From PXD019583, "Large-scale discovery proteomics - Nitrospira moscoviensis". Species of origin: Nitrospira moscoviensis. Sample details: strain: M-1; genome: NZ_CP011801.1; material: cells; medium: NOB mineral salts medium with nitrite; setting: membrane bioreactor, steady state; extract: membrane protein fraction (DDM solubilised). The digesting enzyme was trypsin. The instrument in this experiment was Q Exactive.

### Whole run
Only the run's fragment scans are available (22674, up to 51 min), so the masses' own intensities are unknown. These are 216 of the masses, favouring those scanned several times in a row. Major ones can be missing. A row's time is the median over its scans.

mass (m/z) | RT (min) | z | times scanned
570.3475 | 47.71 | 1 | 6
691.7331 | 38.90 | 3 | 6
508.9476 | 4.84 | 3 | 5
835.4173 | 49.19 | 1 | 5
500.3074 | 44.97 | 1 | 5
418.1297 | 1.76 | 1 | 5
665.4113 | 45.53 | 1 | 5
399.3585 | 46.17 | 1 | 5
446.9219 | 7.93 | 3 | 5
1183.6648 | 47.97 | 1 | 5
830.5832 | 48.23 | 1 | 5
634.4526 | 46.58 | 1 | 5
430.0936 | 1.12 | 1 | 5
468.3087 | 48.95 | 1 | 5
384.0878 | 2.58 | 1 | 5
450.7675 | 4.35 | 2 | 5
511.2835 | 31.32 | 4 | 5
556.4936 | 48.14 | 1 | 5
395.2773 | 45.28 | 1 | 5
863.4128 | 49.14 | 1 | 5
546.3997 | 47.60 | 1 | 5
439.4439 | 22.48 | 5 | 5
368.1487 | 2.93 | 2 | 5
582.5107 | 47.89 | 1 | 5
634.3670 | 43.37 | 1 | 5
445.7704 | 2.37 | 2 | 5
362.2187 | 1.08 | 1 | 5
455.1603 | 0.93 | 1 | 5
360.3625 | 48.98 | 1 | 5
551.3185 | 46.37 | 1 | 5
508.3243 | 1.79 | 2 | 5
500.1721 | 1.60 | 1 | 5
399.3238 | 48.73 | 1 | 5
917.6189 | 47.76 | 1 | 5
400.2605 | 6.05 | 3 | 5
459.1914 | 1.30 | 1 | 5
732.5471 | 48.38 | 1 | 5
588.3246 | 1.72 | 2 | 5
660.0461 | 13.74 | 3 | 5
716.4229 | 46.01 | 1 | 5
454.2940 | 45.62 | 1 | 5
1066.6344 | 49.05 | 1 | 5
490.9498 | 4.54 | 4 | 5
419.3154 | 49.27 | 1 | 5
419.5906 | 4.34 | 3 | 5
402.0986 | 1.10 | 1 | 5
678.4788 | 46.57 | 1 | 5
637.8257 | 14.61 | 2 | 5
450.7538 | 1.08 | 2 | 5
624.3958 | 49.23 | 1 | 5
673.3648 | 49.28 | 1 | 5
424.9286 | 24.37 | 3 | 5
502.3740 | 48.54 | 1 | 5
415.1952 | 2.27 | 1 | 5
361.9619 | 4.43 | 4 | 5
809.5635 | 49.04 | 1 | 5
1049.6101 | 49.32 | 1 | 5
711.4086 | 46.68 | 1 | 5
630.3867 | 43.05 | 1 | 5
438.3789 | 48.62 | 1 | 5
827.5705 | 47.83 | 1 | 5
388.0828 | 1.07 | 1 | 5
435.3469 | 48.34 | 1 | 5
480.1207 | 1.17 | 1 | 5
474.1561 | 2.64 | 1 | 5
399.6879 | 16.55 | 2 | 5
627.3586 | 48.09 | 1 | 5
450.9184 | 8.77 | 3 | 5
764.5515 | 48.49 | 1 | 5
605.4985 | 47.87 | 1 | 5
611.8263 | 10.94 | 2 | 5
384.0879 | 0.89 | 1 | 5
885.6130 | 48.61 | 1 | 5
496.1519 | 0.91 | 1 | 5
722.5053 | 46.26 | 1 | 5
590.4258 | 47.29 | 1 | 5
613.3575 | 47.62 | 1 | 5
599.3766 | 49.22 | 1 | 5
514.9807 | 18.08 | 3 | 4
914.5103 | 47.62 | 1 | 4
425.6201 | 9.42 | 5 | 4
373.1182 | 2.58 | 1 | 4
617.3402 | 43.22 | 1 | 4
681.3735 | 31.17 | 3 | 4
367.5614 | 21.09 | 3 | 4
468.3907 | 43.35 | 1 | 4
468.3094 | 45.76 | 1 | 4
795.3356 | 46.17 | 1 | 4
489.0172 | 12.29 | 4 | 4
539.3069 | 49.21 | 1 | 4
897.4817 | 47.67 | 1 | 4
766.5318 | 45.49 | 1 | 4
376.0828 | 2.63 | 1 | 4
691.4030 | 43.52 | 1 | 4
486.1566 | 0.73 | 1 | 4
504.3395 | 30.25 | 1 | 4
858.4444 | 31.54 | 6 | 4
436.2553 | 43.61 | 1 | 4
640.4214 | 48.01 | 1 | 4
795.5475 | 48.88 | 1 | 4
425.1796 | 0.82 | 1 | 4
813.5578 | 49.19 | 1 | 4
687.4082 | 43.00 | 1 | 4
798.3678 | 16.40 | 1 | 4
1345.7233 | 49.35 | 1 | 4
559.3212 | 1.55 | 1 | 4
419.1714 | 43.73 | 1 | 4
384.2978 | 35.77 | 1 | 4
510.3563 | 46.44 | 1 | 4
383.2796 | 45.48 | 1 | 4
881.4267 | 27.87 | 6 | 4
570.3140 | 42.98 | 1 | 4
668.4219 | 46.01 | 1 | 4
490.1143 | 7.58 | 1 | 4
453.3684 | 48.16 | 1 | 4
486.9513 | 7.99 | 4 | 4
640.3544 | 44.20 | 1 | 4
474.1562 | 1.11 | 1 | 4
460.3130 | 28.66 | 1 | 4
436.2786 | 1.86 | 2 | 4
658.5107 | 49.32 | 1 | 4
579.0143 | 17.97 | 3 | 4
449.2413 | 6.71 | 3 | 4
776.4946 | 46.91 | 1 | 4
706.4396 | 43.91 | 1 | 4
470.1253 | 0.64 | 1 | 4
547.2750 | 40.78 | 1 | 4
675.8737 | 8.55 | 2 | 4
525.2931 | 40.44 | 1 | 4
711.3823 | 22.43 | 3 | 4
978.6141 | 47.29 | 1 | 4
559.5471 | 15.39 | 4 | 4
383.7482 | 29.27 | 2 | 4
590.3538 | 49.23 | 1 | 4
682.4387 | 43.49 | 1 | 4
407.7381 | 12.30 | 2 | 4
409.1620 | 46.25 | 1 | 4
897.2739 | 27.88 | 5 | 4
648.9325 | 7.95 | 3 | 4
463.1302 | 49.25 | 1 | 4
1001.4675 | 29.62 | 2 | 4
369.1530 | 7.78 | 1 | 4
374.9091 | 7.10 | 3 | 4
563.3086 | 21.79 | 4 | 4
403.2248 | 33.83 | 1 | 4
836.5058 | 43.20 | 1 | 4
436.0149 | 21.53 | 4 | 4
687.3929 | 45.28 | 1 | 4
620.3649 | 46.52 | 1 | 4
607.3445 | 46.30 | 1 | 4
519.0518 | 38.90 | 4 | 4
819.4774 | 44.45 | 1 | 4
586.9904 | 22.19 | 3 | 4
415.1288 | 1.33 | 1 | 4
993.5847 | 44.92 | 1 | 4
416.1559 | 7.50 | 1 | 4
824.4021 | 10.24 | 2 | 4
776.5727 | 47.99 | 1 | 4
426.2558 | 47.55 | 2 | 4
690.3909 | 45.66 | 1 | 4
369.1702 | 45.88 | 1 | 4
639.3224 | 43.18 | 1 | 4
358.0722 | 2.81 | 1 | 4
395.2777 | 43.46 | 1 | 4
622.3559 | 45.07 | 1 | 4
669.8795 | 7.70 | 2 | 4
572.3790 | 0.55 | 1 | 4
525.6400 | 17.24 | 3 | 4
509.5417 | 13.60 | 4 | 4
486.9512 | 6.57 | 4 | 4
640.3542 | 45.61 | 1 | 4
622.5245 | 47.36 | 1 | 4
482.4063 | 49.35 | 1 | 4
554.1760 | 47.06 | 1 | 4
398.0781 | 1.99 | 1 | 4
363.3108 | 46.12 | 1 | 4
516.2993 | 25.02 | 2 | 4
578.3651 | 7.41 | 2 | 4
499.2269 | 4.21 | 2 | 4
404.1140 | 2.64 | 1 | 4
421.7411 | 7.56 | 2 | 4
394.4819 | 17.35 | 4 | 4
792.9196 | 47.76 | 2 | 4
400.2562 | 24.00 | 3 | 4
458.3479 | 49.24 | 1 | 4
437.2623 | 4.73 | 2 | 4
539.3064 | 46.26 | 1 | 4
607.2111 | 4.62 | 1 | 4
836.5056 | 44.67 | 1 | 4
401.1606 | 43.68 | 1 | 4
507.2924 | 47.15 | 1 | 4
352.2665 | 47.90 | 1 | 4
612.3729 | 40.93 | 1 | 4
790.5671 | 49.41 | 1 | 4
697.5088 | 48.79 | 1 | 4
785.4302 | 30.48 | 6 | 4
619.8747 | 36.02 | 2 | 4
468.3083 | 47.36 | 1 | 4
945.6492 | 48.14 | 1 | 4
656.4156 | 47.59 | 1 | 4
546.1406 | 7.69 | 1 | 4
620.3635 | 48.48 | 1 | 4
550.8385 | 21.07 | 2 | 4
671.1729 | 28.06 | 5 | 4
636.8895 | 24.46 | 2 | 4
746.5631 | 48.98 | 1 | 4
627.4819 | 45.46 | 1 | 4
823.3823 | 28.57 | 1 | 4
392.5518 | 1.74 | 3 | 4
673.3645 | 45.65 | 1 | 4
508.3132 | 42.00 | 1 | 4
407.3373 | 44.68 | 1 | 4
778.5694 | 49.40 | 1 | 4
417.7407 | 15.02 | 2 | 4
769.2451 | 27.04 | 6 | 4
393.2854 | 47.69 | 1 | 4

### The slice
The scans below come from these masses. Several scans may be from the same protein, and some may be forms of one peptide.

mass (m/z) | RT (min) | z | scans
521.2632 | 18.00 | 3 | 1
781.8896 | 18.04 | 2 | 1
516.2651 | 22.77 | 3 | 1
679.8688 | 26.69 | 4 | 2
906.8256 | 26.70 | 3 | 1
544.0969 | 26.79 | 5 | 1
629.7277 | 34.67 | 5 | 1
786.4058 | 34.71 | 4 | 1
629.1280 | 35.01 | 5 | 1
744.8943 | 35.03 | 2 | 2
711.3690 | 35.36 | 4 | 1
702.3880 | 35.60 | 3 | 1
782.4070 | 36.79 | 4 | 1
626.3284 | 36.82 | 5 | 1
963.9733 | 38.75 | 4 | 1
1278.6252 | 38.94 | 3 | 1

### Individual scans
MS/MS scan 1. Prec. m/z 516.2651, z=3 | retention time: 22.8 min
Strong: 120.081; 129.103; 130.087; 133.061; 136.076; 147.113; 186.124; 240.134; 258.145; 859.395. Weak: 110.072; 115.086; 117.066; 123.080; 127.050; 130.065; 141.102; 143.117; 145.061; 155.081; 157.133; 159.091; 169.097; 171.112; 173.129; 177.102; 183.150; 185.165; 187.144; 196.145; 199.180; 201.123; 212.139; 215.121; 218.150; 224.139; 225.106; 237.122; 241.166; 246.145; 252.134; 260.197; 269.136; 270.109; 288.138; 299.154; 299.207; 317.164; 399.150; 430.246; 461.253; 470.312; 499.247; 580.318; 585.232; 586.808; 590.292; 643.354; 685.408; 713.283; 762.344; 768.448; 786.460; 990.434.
Fragment matches:
y1	147.113
y3	461.253
y4	590.292
y6	762.344
y7	859.395
y8	990.434
b2	145.061
b3	258.145
y1-H2O	129.103
y1-NH3	130.087
b2-H2O	127.050
b3-H2O	240.134
a2	117.066
int. PGD	270.109
int. LGK	299.207
int. GKM	317.164
int. PGDE	399.150
int. LGKM	430.246
int. PGDEW	585.232
imm(W)	159.091
Assignment: GSLLGKMPGDEWQK selected as M+1 [confident]
Source protein: 1,4-alpha-glucan branching enzyme GlgB (glgB, A0A0K2GH17)

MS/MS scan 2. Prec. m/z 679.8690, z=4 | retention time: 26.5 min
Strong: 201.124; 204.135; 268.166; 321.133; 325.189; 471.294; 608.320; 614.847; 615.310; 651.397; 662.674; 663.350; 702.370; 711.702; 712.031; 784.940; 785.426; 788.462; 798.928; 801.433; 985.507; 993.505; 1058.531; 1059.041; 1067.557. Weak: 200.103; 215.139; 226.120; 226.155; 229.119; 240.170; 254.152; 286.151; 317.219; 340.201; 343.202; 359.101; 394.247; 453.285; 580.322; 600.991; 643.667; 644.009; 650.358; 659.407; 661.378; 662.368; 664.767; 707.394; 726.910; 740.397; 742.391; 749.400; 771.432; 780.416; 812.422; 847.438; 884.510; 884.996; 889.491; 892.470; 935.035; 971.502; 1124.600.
Fragment matches:
y2	204.135
y3	317.219
y5	471.294
y8	788.462
b10^2+	614.847
b16^3+	643.667
b17^2+	993.505
b17^3+	662.674
b18^3+	711.702
b19^3+	749.400
y8-NH3	771.432
b13-NH3^2+	742.391
b14-NH3^2+	798.928
b18-NH3^2+	1058.531
int. IPG	268.166
int. PGIG	325.189
b18^3+ isotope	712.031
b18-NH3^2+ isotope	1059.041
Assignment: ADRHPLRPREQSGIWEGFIPGIGK [fairly confident]
Source protein: 1,4-alpha-glucan branching enzyme GlgB (glgB, A0A0K2GH17)

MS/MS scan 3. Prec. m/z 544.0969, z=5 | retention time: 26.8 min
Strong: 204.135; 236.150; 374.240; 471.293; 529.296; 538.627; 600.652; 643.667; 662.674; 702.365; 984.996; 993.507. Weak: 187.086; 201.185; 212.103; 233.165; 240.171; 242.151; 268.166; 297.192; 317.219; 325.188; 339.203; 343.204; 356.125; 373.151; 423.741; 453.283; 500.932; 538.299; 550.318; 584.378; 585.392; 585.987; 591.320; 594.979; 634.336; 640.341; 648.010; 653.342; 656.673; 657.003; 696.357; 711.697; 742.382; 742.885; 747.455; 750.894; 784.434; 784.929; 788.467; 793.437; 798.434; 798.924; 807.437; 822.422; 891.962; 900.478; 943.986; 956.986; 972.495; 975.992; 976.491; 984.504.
Same neutral mass as scan 2, in a different charge state and at about the same time. Recurring here: that scan's b16^3+, b17^2+, b17^3+, b18^3+, y2, y3, y5 and y8.
Fragment matches:
y2	204.135
y3	317.219
y4	374.240
y5	471.293
y5^2+	236.150
y6	584.378
y8	788.467
b7^2+	423.741
b9^2+	550.318
b13^2+	750.894
b13^3+	500.932
b14^2+	807.437
b14^3+	538.627
b15^2+	900.478
b15^3+	600.652
b16^3+	643.667
b17^2+	993.507
b17^3+	662.674
b18^3+	711.697
b13-NH3^2+	742.382
b14-H2O^2+	798.434
b14-NH3^2+	798.924
b15-NH3^2+	891.962
b17-H2O^2+	984.504
b17-NH3^2+	984.996
int. IPG	268.166
int. PGIG	325.188
int. WEG	373.151
b13-NH3^2+ isotope	742.885
Assignment: ADRHPLRPREQSGIWEGFIPGIGK [confident]
Source protein: 1,4-alpha-glucan branching enzyme GlgB (glgB, A0A0K2GH17)

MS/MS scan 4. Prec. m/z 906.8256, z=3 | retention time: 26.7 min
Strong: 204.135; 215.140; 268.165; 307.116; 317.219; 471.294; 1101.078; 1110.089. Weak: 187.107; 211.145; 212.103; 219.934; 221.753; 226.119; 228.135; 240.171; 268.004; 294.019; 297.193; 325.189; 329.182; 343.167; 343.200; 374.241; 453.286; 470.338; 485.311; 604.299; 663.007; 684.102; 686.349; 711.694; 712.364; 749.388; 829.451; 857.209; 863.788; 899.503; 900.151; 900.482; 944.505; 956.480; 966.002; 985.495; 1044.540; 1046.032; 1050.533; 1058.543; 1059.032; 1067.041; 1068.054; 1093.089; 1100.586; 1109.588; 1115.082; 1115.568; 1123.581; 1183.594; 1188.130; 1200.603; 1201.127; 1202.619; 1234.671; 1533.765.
Fragment matches:
y2	204.135
y3	317.219
y4	374.241
y5	471.294
b15^2+	900.482
b18^2+	1067.041
b19^2+	1123.581
y2-NH3	187.107
y9-H2O	899.503
b7-NH3	829.451
b16-NH3^2+	956.480
b19-NH3^2+	1115.082
parent-H2O^3+	900.151
int. PL	211.145
int. GIG	228.135
int. IPG	268.165
int. PGIG	325.189
Assignment: ADRHPLRPREQSGIWEGFIPGIGK selected as M+2 [fairly confident]
Source protein: 1,4-alpha-glucan branching enzyme GlgB (glgB, A0A0K2GH17)

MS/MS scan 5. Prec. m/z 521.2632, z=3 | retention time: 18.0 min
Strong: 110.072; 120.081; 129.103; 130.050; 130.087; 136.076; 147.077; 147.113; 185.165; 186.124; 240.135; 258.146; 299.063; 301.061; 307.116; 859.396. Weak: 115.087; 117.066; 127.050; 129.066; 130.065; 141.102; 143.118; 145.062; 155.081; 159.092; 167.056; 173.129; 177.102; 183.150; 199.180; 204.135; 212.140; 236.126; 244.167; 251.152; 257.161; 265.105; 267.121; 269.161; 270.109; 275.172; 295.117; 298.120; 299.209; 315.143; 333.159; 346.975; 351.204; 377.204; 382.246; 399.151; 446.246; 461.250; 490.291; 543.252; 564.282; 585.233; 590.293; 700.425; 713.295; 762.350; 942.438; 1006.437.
Fragment matches:
y1	147.113
y2	275.172
y3	461.250
y4	590.293
y6	762.350
y7	859.396
y8	1006.437
b2	145.062
b3	258.146
y1-H2O	129.103
y1-NH3	130.087
y2-H2O	257.161
y8-CH4SO	942.438
b2-H2O	127.050
b3-H2O	240.135
a2	117.066
int. PGD	270.109
int. LGK	299.209
int. GKM[Oxidation]	333.159
int. PGDE	399.151
int. LGKM[Oxidation]	446.246
int. PGDEW	585.233
int. PGDEWQ	713.295
imm(W)	159.092
Assignment: GSLLGKM[Oxidation]PGDEWQK [confident]
Source protein: 1,4-alpha-glucan branching enzyme GlgB (glgB, A0A0K2GH17)

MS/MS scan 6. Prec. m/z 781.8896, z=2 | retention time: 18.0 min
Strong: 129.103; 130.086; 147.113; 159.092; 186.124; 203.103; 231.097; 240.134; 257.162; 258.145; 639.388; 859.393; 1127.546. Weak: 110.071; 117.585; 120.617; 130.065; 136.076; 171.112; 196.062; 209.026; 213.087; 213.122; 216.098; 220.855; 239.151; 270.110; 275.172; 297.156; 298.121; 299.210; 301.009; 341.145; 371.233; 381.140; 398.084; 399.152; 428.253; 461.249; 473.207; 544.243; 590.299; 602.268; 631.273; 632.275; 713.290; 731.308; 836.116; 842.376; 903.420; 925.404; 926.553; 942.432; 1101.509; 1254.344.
Fragment matches:
y1	147.113
y2	275.172
y3	461.249
y4	590.299
y7	859.393
b3	258.145
b4	371.233
b5	428.253
b11	1101.509
y1-H2O	129.103
y1-NH3	130.086
y2-H2O	257.162
y7-NH3	842.376
y8-CH4SO	942.432
y10-CH4SO	1127.546
b3-H2O	240.134
int. LG	171.112
int. GK	186.124
int. PGD	270.110
int. LGK	299.210
int. PGDE	399.152
int. PGDEWQ	713.290
imm(W)	159.092
Assignment: GSLLGKM[Oxidation]PGDEWQK selected as M+1 [confident]
Source protein: 1,4-alpha-glucan branching enzyme GlgB (glgB, A0A0K2GH17)

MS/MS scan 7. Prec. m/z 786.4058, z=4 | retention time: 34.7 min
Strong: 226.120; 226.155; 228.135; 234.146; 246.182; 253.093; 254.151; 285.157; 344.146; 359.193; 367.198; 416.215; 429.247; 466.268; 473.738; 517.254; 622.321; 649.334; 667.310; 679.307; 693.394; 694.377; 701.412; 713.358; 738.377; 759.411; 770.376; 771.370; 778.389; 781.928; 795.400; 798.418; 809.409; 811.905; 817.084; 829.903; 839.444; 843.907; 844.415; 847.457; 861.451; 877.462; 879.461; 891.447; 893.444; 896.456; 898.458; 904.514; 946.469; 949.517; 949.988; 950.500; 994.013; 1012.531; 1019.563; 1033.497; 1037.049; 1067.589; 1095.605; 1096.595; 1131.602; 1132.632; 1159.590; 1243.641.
Fragment matches:
y3	367.198
y4	466.268
y6	694.377
y7	809.409
y8	946.469
y8^2+	473.738
y9	1033.497
y9^2+	517.254
y11	1243.641
y11^2+	622.321
b8	1012.531
b9	1159.590
b11^2+	713.358
b12^2+	770.376
b13^2+	843.907
b14^2+	893.444
b15^2+	949.988
b19^3+	778.389
b9-CH4SO	1095.605
a9	1131.602
int. DEV	344.146
int. PLSHDE	679.307
b13^2+ isotope	844.415
Assignment: LTFRM[Oxidation]LYAFHENFVLPLSHDEVVYGK selected as M+1 [confident]
Source protein: 1,4-alpha-glucan branching enzyme GlgB (glgB, A0A0K2GH17)

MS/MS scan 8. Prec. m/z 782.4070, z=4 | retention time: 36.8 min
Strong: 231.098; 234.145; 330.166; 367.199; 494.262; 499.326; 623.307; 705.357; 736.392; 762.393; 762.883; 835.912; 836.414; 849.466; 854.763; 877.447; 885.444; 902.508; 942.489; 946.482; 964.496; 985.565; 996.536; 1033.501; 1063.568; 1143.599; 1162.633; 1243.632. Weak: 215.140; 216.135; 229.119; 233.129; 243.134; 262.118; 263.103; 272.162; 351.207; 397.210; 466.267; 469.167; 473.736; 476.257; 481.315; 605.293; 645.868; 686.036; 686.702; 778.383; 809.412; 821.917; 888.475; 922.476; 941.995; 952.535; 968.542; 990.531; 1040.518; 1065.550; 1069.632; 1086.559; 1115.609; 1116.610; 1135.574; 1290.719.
Fragment matches:
y3	367.199
y4	466.267
y7	809.412
y8	946.482
y8^2+	473.736
y9	1033.501
y11	1243.632
y18^2+	1065.550
b2	215.140
b8	996.536
b9	1143.599
b11^2+	705.357
b13^2+	835.912
b14^2+	885.444
b15^2+	941.995
b16^2+	990.531
a8	968.542
a9	1115.609
int. SHDE	469.167
b13^2+ isotope	836.414
b15^2+ isotope	942.489
a9 isotope	1116.610
Assignment: LTFRMLYAFHENFVLPLSHDEVVYGK selected as M+1 [confident]
Source protein: 1,4-alpha-glucan branching enzyme GlgB (glgB, A0A0K2GH17)

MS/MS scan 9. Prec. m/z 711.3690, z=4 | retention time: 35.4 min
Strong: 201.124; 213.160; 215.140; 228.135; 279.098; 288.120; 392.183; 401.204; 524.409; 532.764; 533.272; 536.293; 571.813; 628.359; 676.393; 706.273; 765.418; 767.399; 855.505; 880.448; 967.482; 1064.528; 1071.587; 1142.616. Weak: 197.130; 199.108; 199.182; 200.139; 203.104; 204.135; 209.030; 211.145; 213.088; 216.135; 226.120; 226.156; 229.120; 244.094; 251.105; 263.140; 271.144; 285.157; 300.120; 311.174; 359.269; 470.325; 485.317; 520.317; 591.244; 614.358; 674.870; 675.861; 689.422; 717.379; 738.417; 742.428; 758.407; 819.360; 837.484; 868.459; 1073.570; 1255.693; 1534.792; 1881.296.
Fragment matches:
y3	359.269
y6	765.418
y7	880.448
y8	967.482
y9	1064.528
y9^2+	532.764
b2	216.135
b5	614.358
b6	742.428
b7	855.505
b9	1071.587
b9^2+	536.293
b10	1142.616
b10^2+	571.813
b11	1255.693
b11^2+	628.359
b13^2+	767.399
b2-NH3	199.108
b7-H2O	837.484
b13-H2O^2+	758.407
int. IS	201.124
int. LV	213.160
int. DI	229.120
int. QD	244.094
int. YD-CO	251.105
int. YD	279.098
int. SEA	288.120
int. PSD	300.120
int. LYD	392.183
int. ISEA	401.204
int. PSDYQ	591.244
int. PSDYQD	706.273
Assignment: SKERIQISEALYDIMPSDYQDLVK selected as M+1 [confident]
Source protein: Pyruvate:ferredoxin oxidoreductase, beta subunit (porB, A0A0K2G8G1)

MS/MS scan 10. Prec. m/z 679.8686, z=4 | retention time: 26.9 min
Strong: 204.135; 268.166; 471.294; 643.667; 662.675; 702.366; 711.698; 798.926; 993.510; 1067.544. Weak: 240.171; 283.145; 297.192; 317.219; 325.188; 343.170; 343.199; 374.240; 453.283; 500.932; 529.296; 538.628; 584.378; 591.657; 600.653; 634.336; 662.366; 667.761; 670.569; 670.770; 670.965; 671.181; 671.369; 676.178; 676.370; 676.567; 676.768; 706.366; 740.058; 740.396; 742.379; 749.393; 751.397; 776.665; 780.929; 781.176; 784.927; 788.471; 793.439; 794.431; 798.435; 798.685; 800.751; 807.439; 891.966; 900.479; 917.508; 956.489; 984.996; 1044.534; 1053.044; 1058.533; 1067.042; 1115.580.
Same precursor as scan 2 and at about the same time. The peaks in common include that scan's b17^2+, b17^3+, b18^3+, b19^3+, y2, y3, y5 and y8.
Fragment matches:
y2	204.135
y3	317.219
y4	374.240
y5	471.294
y6	584.378
y8	788.471
y9	917.508
y18^3+	676.370
b3	343.170
b13^3+	500.932
b14^2+	807.439
b14^3+	538.628
b15^2+	900.479
b15^3+	600.653
b16^3+	643.667
b17^2+	993.510
b17^3+	662.675
b18^2+	1067.042
b18^3+	711.698
b19^3+	749.393
b21^3+	800.751
b13-NH3^2+	742.379
b14-H2O^2+	798.435
b14-NH3^2+	798.926
b15-NH3^2+	891.966
b16-NH3^2+	956.489
b17-NH3^2+	984.996
b18-NH3^2+	1058.533
int. IPG	268.166
int. PGIG	325.188
b18^2+ isotope	1067.544
Assignment: ADRHPLRPREQSGIWEGFIPGIGK [confident]
Source protein: 1,4-alpha-glucan branching enzyme GlgB (glgB, A0A0K2GH17)

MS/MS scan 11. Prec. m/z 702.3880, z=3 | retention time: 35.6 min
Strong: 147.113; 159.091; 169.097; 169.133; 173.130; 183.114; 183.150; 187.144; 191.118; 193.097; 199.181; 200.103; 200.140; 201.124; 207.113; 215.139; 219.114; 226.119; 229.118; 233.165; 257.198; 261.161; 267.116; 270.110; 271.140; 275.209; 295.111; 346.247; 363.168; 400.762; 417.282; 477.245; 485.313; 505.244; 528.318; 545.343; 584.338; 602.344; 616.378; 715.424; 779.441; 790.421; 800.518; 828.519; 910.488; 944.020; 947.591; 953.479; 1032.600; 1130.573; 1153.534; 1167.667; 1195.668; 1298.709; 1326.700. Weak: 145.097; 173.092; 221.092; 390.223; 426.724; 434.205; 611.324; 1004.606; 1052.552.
Fragment matches:
y1	147.113
y2	275.209
y3	346.247
y4	417.282
y5	545.343
y6	616.378
y7	779.441
y7^2+	390.223
y8	910.488
y10	1130.573
y16^2+	944.020
b2	219.114
b5	602.344
b6	715.424
b7	828.519
b9	1032.600
b10	1195.668
b11	1326.700
y2-H2O	257.198
y5-NH3	528.318
b5-H2O	584.338
a2	191.118
a7	800.518
a9	1004.606
a10	1167.667
a11	1298.709
int. GY-CO	193.097
int. AQ	200.103
int. AK	200.140
int. GY	221.092
int. LF-CO	233.165
int. LF	261.161
int. YM-CO	267.116
int. AQA	271.140
int. YM	295.111
int. YAQ	363.168
int. YAQA	434.205
Assignment: FANLRLLFGYMYAQAAKK [confident]
Source protein: 1,4-alpha-glucan branching enzyme GlgB (glgB, A0A0K2GH17)

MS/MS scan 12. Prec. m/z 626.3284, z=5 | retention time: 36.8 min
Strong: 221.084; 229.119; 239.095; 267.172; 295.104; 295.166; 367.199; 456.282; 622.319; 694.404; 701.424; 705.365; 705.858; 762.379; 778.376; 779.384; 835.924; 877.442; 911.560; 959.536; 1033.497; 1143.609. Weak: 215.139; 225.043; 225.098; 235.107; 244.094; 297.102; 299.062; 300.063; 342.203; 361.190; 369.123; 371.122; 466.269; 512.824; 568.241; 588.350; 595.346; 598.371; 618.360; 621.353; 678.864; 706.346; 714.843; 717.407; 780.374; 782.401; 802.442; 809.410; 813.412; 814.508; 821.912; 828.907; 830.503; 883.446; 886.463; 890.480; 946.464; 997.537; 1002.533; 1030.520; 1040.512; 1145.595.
Fragment matches:
y3	367.199
y4	466.269
y7	809.410
y8	946.464
y9	1033.497
y11^2+	622.319
y12^2+	678.864
b2	215.139
b9	1143.609
b11^2+	705.365
b12^2+	762.379
b13^2+	835.924
int. NFV	361.190
Assignment: LTFRMLYAFHENFVLPLSHDEVVYGK selected as M+2 [fairly confident]
Source protein: 1,4-alpha-glucan branching enzyme GlgB (glgB, A0A0K2GH17)

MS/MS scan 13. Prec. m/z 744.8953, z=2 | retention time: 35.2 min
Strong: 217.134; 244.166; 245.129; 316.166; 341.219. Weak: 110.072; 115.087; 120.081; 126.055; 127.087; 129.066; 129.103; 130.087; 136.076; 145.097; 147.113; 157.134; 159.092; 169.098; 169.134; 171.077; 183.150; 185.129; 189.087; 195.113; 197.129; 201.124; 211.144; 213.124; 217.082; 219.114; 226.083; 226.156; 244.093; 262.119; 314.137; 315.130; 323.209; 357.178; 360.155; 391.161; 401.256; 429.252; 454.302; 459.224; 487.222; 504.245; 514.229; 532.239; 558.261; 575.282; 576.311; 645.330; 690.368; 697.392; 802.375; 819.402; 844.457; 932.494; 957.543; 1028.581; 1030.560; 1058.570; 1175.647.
Fragment matches:
y1	147.113
y2	244.166
y3	341.219
y4	454.302
y6	697.392
y7	844.457
y8	957.543
y9	1028.581
y10	1175.647
b2	217.082
b3	314.137
b5	532.239
b6	645.330
y1-H2O	129.103
y1-NH3	130.087
y2-H2O	226.156
y3-H2O	323.209
b5-H2O	514.229
a2	189.087
a5	504.245
int. AL-CO	157.134
int. IP-CO	183.150
int. AL	185.129
int. PP	195.113
int. IP	211.144
int. PF-CO	217.134
int. FA	219.114
int. NE-H2O	226.083
int. NE	244.093
int. PF	245.129
int. FN	262.119
int. PFA	316.166
int. NEI	357.178
int. DPF	360.155
int. FNE	391.161
int. PFAL	429.252
imm(F)	120.081
Assignment: TDPFALFNEIPPK [confident]
Source protein: 1,4-alpha-glucan branching enzyme GlgB (glgB, A0A0K2GH17)

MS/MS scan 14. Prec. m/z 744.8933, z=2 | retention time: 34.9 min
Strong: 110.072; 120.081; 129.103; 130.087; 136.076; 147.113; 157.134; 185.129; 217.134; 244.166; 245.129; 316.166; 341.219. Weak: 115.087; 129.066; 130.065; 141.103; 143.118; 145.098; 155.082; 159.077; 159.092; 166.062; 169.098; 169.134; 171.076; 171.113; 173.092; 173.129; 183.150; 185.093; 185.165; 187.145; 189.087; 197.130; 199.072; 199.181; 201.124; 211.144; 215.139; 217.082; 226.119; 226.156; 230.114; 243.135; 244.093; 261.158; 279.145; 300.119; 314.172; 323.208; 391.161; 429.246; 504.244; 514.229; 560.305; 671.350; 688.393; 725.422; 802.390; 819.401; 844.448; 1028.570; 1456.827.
Same precursor as scan 13 and at about the same time. The peaks in common include scan 13's b2, y1, y2, y3 and y9.
Fragment matches:
y1	147.113
y2	244.166
y3	341.219
y9	1028.570
b2	217.082
y1-H2O	129.103
y1-NH3	130.087
y2-H2O	226.156
y3-H2O	323.208
b2-H2O	199.072
b5-H2O	514.229
a2	189.087
int. PFA	316.166
int. FNE	391.161
int. LFNE	504.244
imm(F)	120.081
Assignment: TDPFALFNEIPPK [confident]
Source protein: 1,4-alpha-glucan branching enzyme GlgB (glgB, A0A0K2GH17)

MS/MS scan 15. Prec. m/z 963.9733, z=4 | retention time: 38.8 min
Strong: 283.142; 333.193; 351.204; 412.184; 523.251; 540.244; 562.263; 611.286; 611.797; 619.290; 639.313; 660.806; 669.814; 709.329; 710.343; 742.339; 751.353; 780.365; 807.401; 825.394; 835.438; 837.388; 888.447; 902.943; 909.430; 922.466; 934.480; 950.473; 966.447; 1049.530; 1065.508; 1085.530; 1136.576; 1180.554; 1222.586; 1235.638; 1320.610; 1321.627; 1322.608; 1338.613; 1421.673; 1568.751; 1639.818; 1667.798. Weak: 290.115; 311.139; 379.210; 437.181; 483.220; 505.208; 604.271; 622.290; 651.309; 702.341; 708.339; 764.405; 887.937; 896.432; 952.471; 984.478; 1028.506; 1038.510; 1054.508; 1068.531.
Fragment matches:
y2	333.193
y4	562.263
y5	709.329
y6	780.365
y7	837.388
y8	950.473
y9	1049.530
y10	1136.576
y11	1235.638
y16^2+	887.937
b4	379.210
b7	751.353
b9	909.430
b10	966.447
b11	1065.508
b12	1180.554
b13^2+	619.290
b14	1338.613
b14^2+	669.814
b14-H2O	1320.610
b14-H2O^2+	660.806
b15-H2O^2+	742.339
int. APN	283.142
int. YF	311.139
int. TYF	412.184
int. PNAEQ	540.244
int. PNAEQV	639.313
Assignment: LGAHPM[Oxidation]QSAGVDGTYFAVWAPNAEQVSVIGAFNDWK selected as M+3 [fairly confident]
Source protein: 1,4-alpha-glucan branching enzyme GlgB (glgB, A0A0K2GH17)

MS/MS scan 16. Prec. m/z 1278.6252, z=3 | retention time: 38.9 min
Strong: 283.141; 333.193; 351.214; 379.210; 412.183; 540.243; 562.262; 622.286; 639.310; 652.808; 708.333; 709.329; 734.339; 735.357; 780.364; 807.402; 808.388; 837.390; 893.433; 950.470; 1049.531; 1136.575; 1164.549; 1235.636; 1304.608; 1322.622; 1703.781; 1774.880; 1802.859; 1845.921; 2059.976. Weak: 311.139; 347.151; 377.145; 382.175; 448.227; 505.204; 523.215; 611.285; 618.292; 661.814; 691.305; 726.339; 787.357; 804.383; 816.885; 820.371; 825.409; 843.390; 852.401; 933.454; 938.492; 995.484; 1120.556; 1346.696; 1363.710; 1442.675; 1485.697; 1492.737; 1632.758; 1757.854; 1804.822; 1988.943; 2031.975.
Fragment matches:
y2	333.193
y3	448.227
y4	562.262
y5	709.329
y6	780.364
y7	837.390
y8	950.470
y10	1136.575
y11	1235.636
y12	1363.710
y13	1492.737
y16	1774.880
y17	1845.921
y18	2031.975
b4	379.210
b7	735.357
b9	893.433
b11	1049.531
b12	1164.549
b13^2+	611.285
b14	1322.622
b14^2+	661.814
b15	1485.697
b16	1632.758
b16^2+	816.885
b17	1703.781
b17^2+	852.401
b18	1802.859
b19	1988.943
b20	2059.976
b28^2+	1442.675
y6-NH3^2+	382.175
y7-NH3	820.371
y8-NH3	933.454
y12-NH3	1346.696
y16-NH3	1757.854
b8-H2O	804.383
b14-H2O	1304.608
b14-H2O^2+	652.808
b15-H2O^2+	734.339
b17-H2O^2+	843.390
a4	351.214
int. APN	283.141
int. YF	311.139
int. FND	377.145
int. PNAE	412.183
int. PNAEQ	540.243
int. PNAEQV	639.310
Assignment: LGAHPMQSAGVDGTYFAVWAPNAEQVSVIGAFNDWK [confident]
Source protein: 1,4-alpha-glucan branching enzyme GlgB (glgB, A0A0K2GH17)

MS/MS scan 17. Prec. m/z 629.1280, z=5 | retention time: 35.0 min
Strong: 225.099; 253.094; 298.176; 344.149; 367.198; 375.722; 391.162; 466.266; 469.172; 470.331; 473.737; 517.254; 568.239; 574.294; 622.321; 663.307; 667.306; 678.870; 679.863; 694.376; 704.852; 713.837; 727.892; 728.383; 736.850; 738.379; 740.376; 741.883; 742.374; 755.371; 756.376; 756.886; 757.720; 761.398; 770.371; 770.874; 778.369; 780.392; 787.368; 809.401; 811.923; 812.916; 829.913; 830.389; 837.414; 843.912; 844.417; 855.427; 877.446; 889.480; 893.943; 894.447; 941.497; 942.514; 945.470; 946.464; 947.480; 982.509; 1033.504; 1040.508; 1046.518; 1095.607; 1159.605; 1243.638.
Fragment matches:
y3	367.198
y4	466.266
y6	694.376
y7	809.401
y8	946.464
y8^2+	473.737
y9	1033.504
y9^2+	517.254
y11	1243.638
y11^2+	622.321
y12^2+	678.870
b7	941.497
b9	1159.605
b12^2+	770.371
b13^2+	843.912
b6-NH3	761.398
b9-CH4SO	1095.607
b11-NH3^2+	704.852
int. SH	225.099
int. HD	253.094
int. PLS	298.176
int. DEV	344.149
int. ENF	391.162
int. SHDE	469.172
b12^2+ isotope	770.874
b13^2+ isotope	844.417
Assignment: LTFRM[Oxidation]LYAFHENFVLPLSHDEVVYGK [fairly confident]
Source protein: 1,4-alpha-glucan branching enzyme GlgB (glgB, A0A0K2GH17)

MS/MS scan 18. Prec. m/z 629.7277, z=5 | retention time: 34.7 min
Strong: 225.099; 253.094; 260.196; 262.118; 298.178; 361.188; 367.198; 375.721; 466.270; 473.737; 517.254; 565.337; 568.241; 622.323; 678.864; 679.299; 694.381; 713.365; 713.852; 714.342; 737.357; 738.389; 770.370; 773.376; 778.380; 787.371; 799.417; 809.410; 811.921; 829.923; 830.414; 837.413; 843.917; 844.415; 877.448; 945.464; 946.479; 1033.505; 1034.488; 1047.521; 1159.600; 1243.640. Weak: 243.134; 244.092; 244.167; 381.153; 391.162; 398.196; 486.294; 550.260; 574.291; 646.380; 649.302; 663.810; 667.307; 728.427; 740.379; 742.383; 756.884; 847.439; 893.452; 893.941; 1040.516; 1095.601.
Fragment matches:
y3	367.198
y4	466.270
y5	565.337
y6	694.381
y7	809.410
y8	946.479
y8^2+	473.737
y9	1033.505
y9^2+	517.254
y11	1243.640
y11^2+	622.323
y12^2+	678.864
b9	1159.600
b11^2+	713.365
b12^2+	770.370
b13^2+	843.917
b14^2+	893.452
b9-CH4SO	1095.601
int. SH	225.099
int. EN	244.092
int. HD	253.094
int. NF	262.118
int. PLS	298.178
int. NFV	361.188
int. HEN	381.153
int. ENF	391.162
b13^2+ isotope	844.415
Assignment: LTFRM[Oxidation]LYAFHENFVLPLSHDEVVYGK selected as M+3 [confident]
Source protein: 1,4-alpha-glucan branching enzyme GlgB (glgB, A0A0K2GH17)

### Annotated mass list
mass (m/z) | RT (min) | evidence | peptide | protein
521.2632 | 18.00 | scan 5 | GSLLGKM[Oxidation]PGDEWQK | glgB
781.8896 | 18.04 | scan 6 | GSLLGKM[Oxidation]PGDEWQK selected as M+1 | glgB
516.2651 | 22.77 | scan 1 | GSLLGKMPGDEWQK selected as M+1 | glgB
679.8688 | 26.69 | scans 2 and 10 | ADRHPLRPREQSGIWEGFIPGIGK | glgB
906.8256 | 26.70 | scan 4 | ADRHPLRPREQSGIWEGFIPGIGK selected as M+2 | glgB
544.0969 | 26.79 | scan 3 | ADRHPLRPREQSGIWEGFIPGIGK | glgB
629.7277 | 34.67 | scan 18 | LTFRM[Oxidation]LYAFHENFVLPLSHDEVVYGK selected as M+3 | glgB
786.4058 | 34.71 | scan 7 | LTFRM[Oxidation]LYAFHENFVLPLSHDEVVYGK selected as M+1 | glgB
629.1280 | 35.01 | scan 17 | LTFRM[Oxidation]LYAFHENFVLPLSHDEVVYGK | glgB
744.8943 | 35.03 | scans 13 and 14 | TDPFALFNEIPPK | glgB
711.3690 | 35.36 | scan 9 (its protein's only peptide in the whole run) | SKERIQISEALYDIMPSDYQDLVK selected as M+1 | porB (rests on one peptide)
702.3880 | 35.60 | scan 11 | FANLRLLFGYMYAQAAKK | glgB
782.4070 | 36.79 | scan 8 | LTFRMLYAFHENFVLPLSHDEVVYGK selected as M+1 | glgB
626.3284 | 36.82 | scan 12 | LTFRMLYAFHENFVLPLSHDEVVYGK selected as M+2 | glgB
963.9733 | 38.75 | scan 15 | LGAHPM[Oxidation]QSAGVDGTYFAVWAPNAEQVSVIGAFNDWK selected as M+3 | glgB
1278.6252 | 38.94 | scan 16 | LGAHPMQSAGVDGTYFAVWAPNAEQVSVIGAFNDWK | glgB

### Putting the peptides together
- Scans 1, 2, 3, 4, 5, 6, 7, 8, 10, 11, 12, 13, 14, 15, 16, 17 and 18: 6 peptides of 1,4-alpha-glucan branching enzyme GlgB (glgB, A0A0K2GH17). These scans cover residues 37-96, 116-128 and 424-481 of its 645 residues.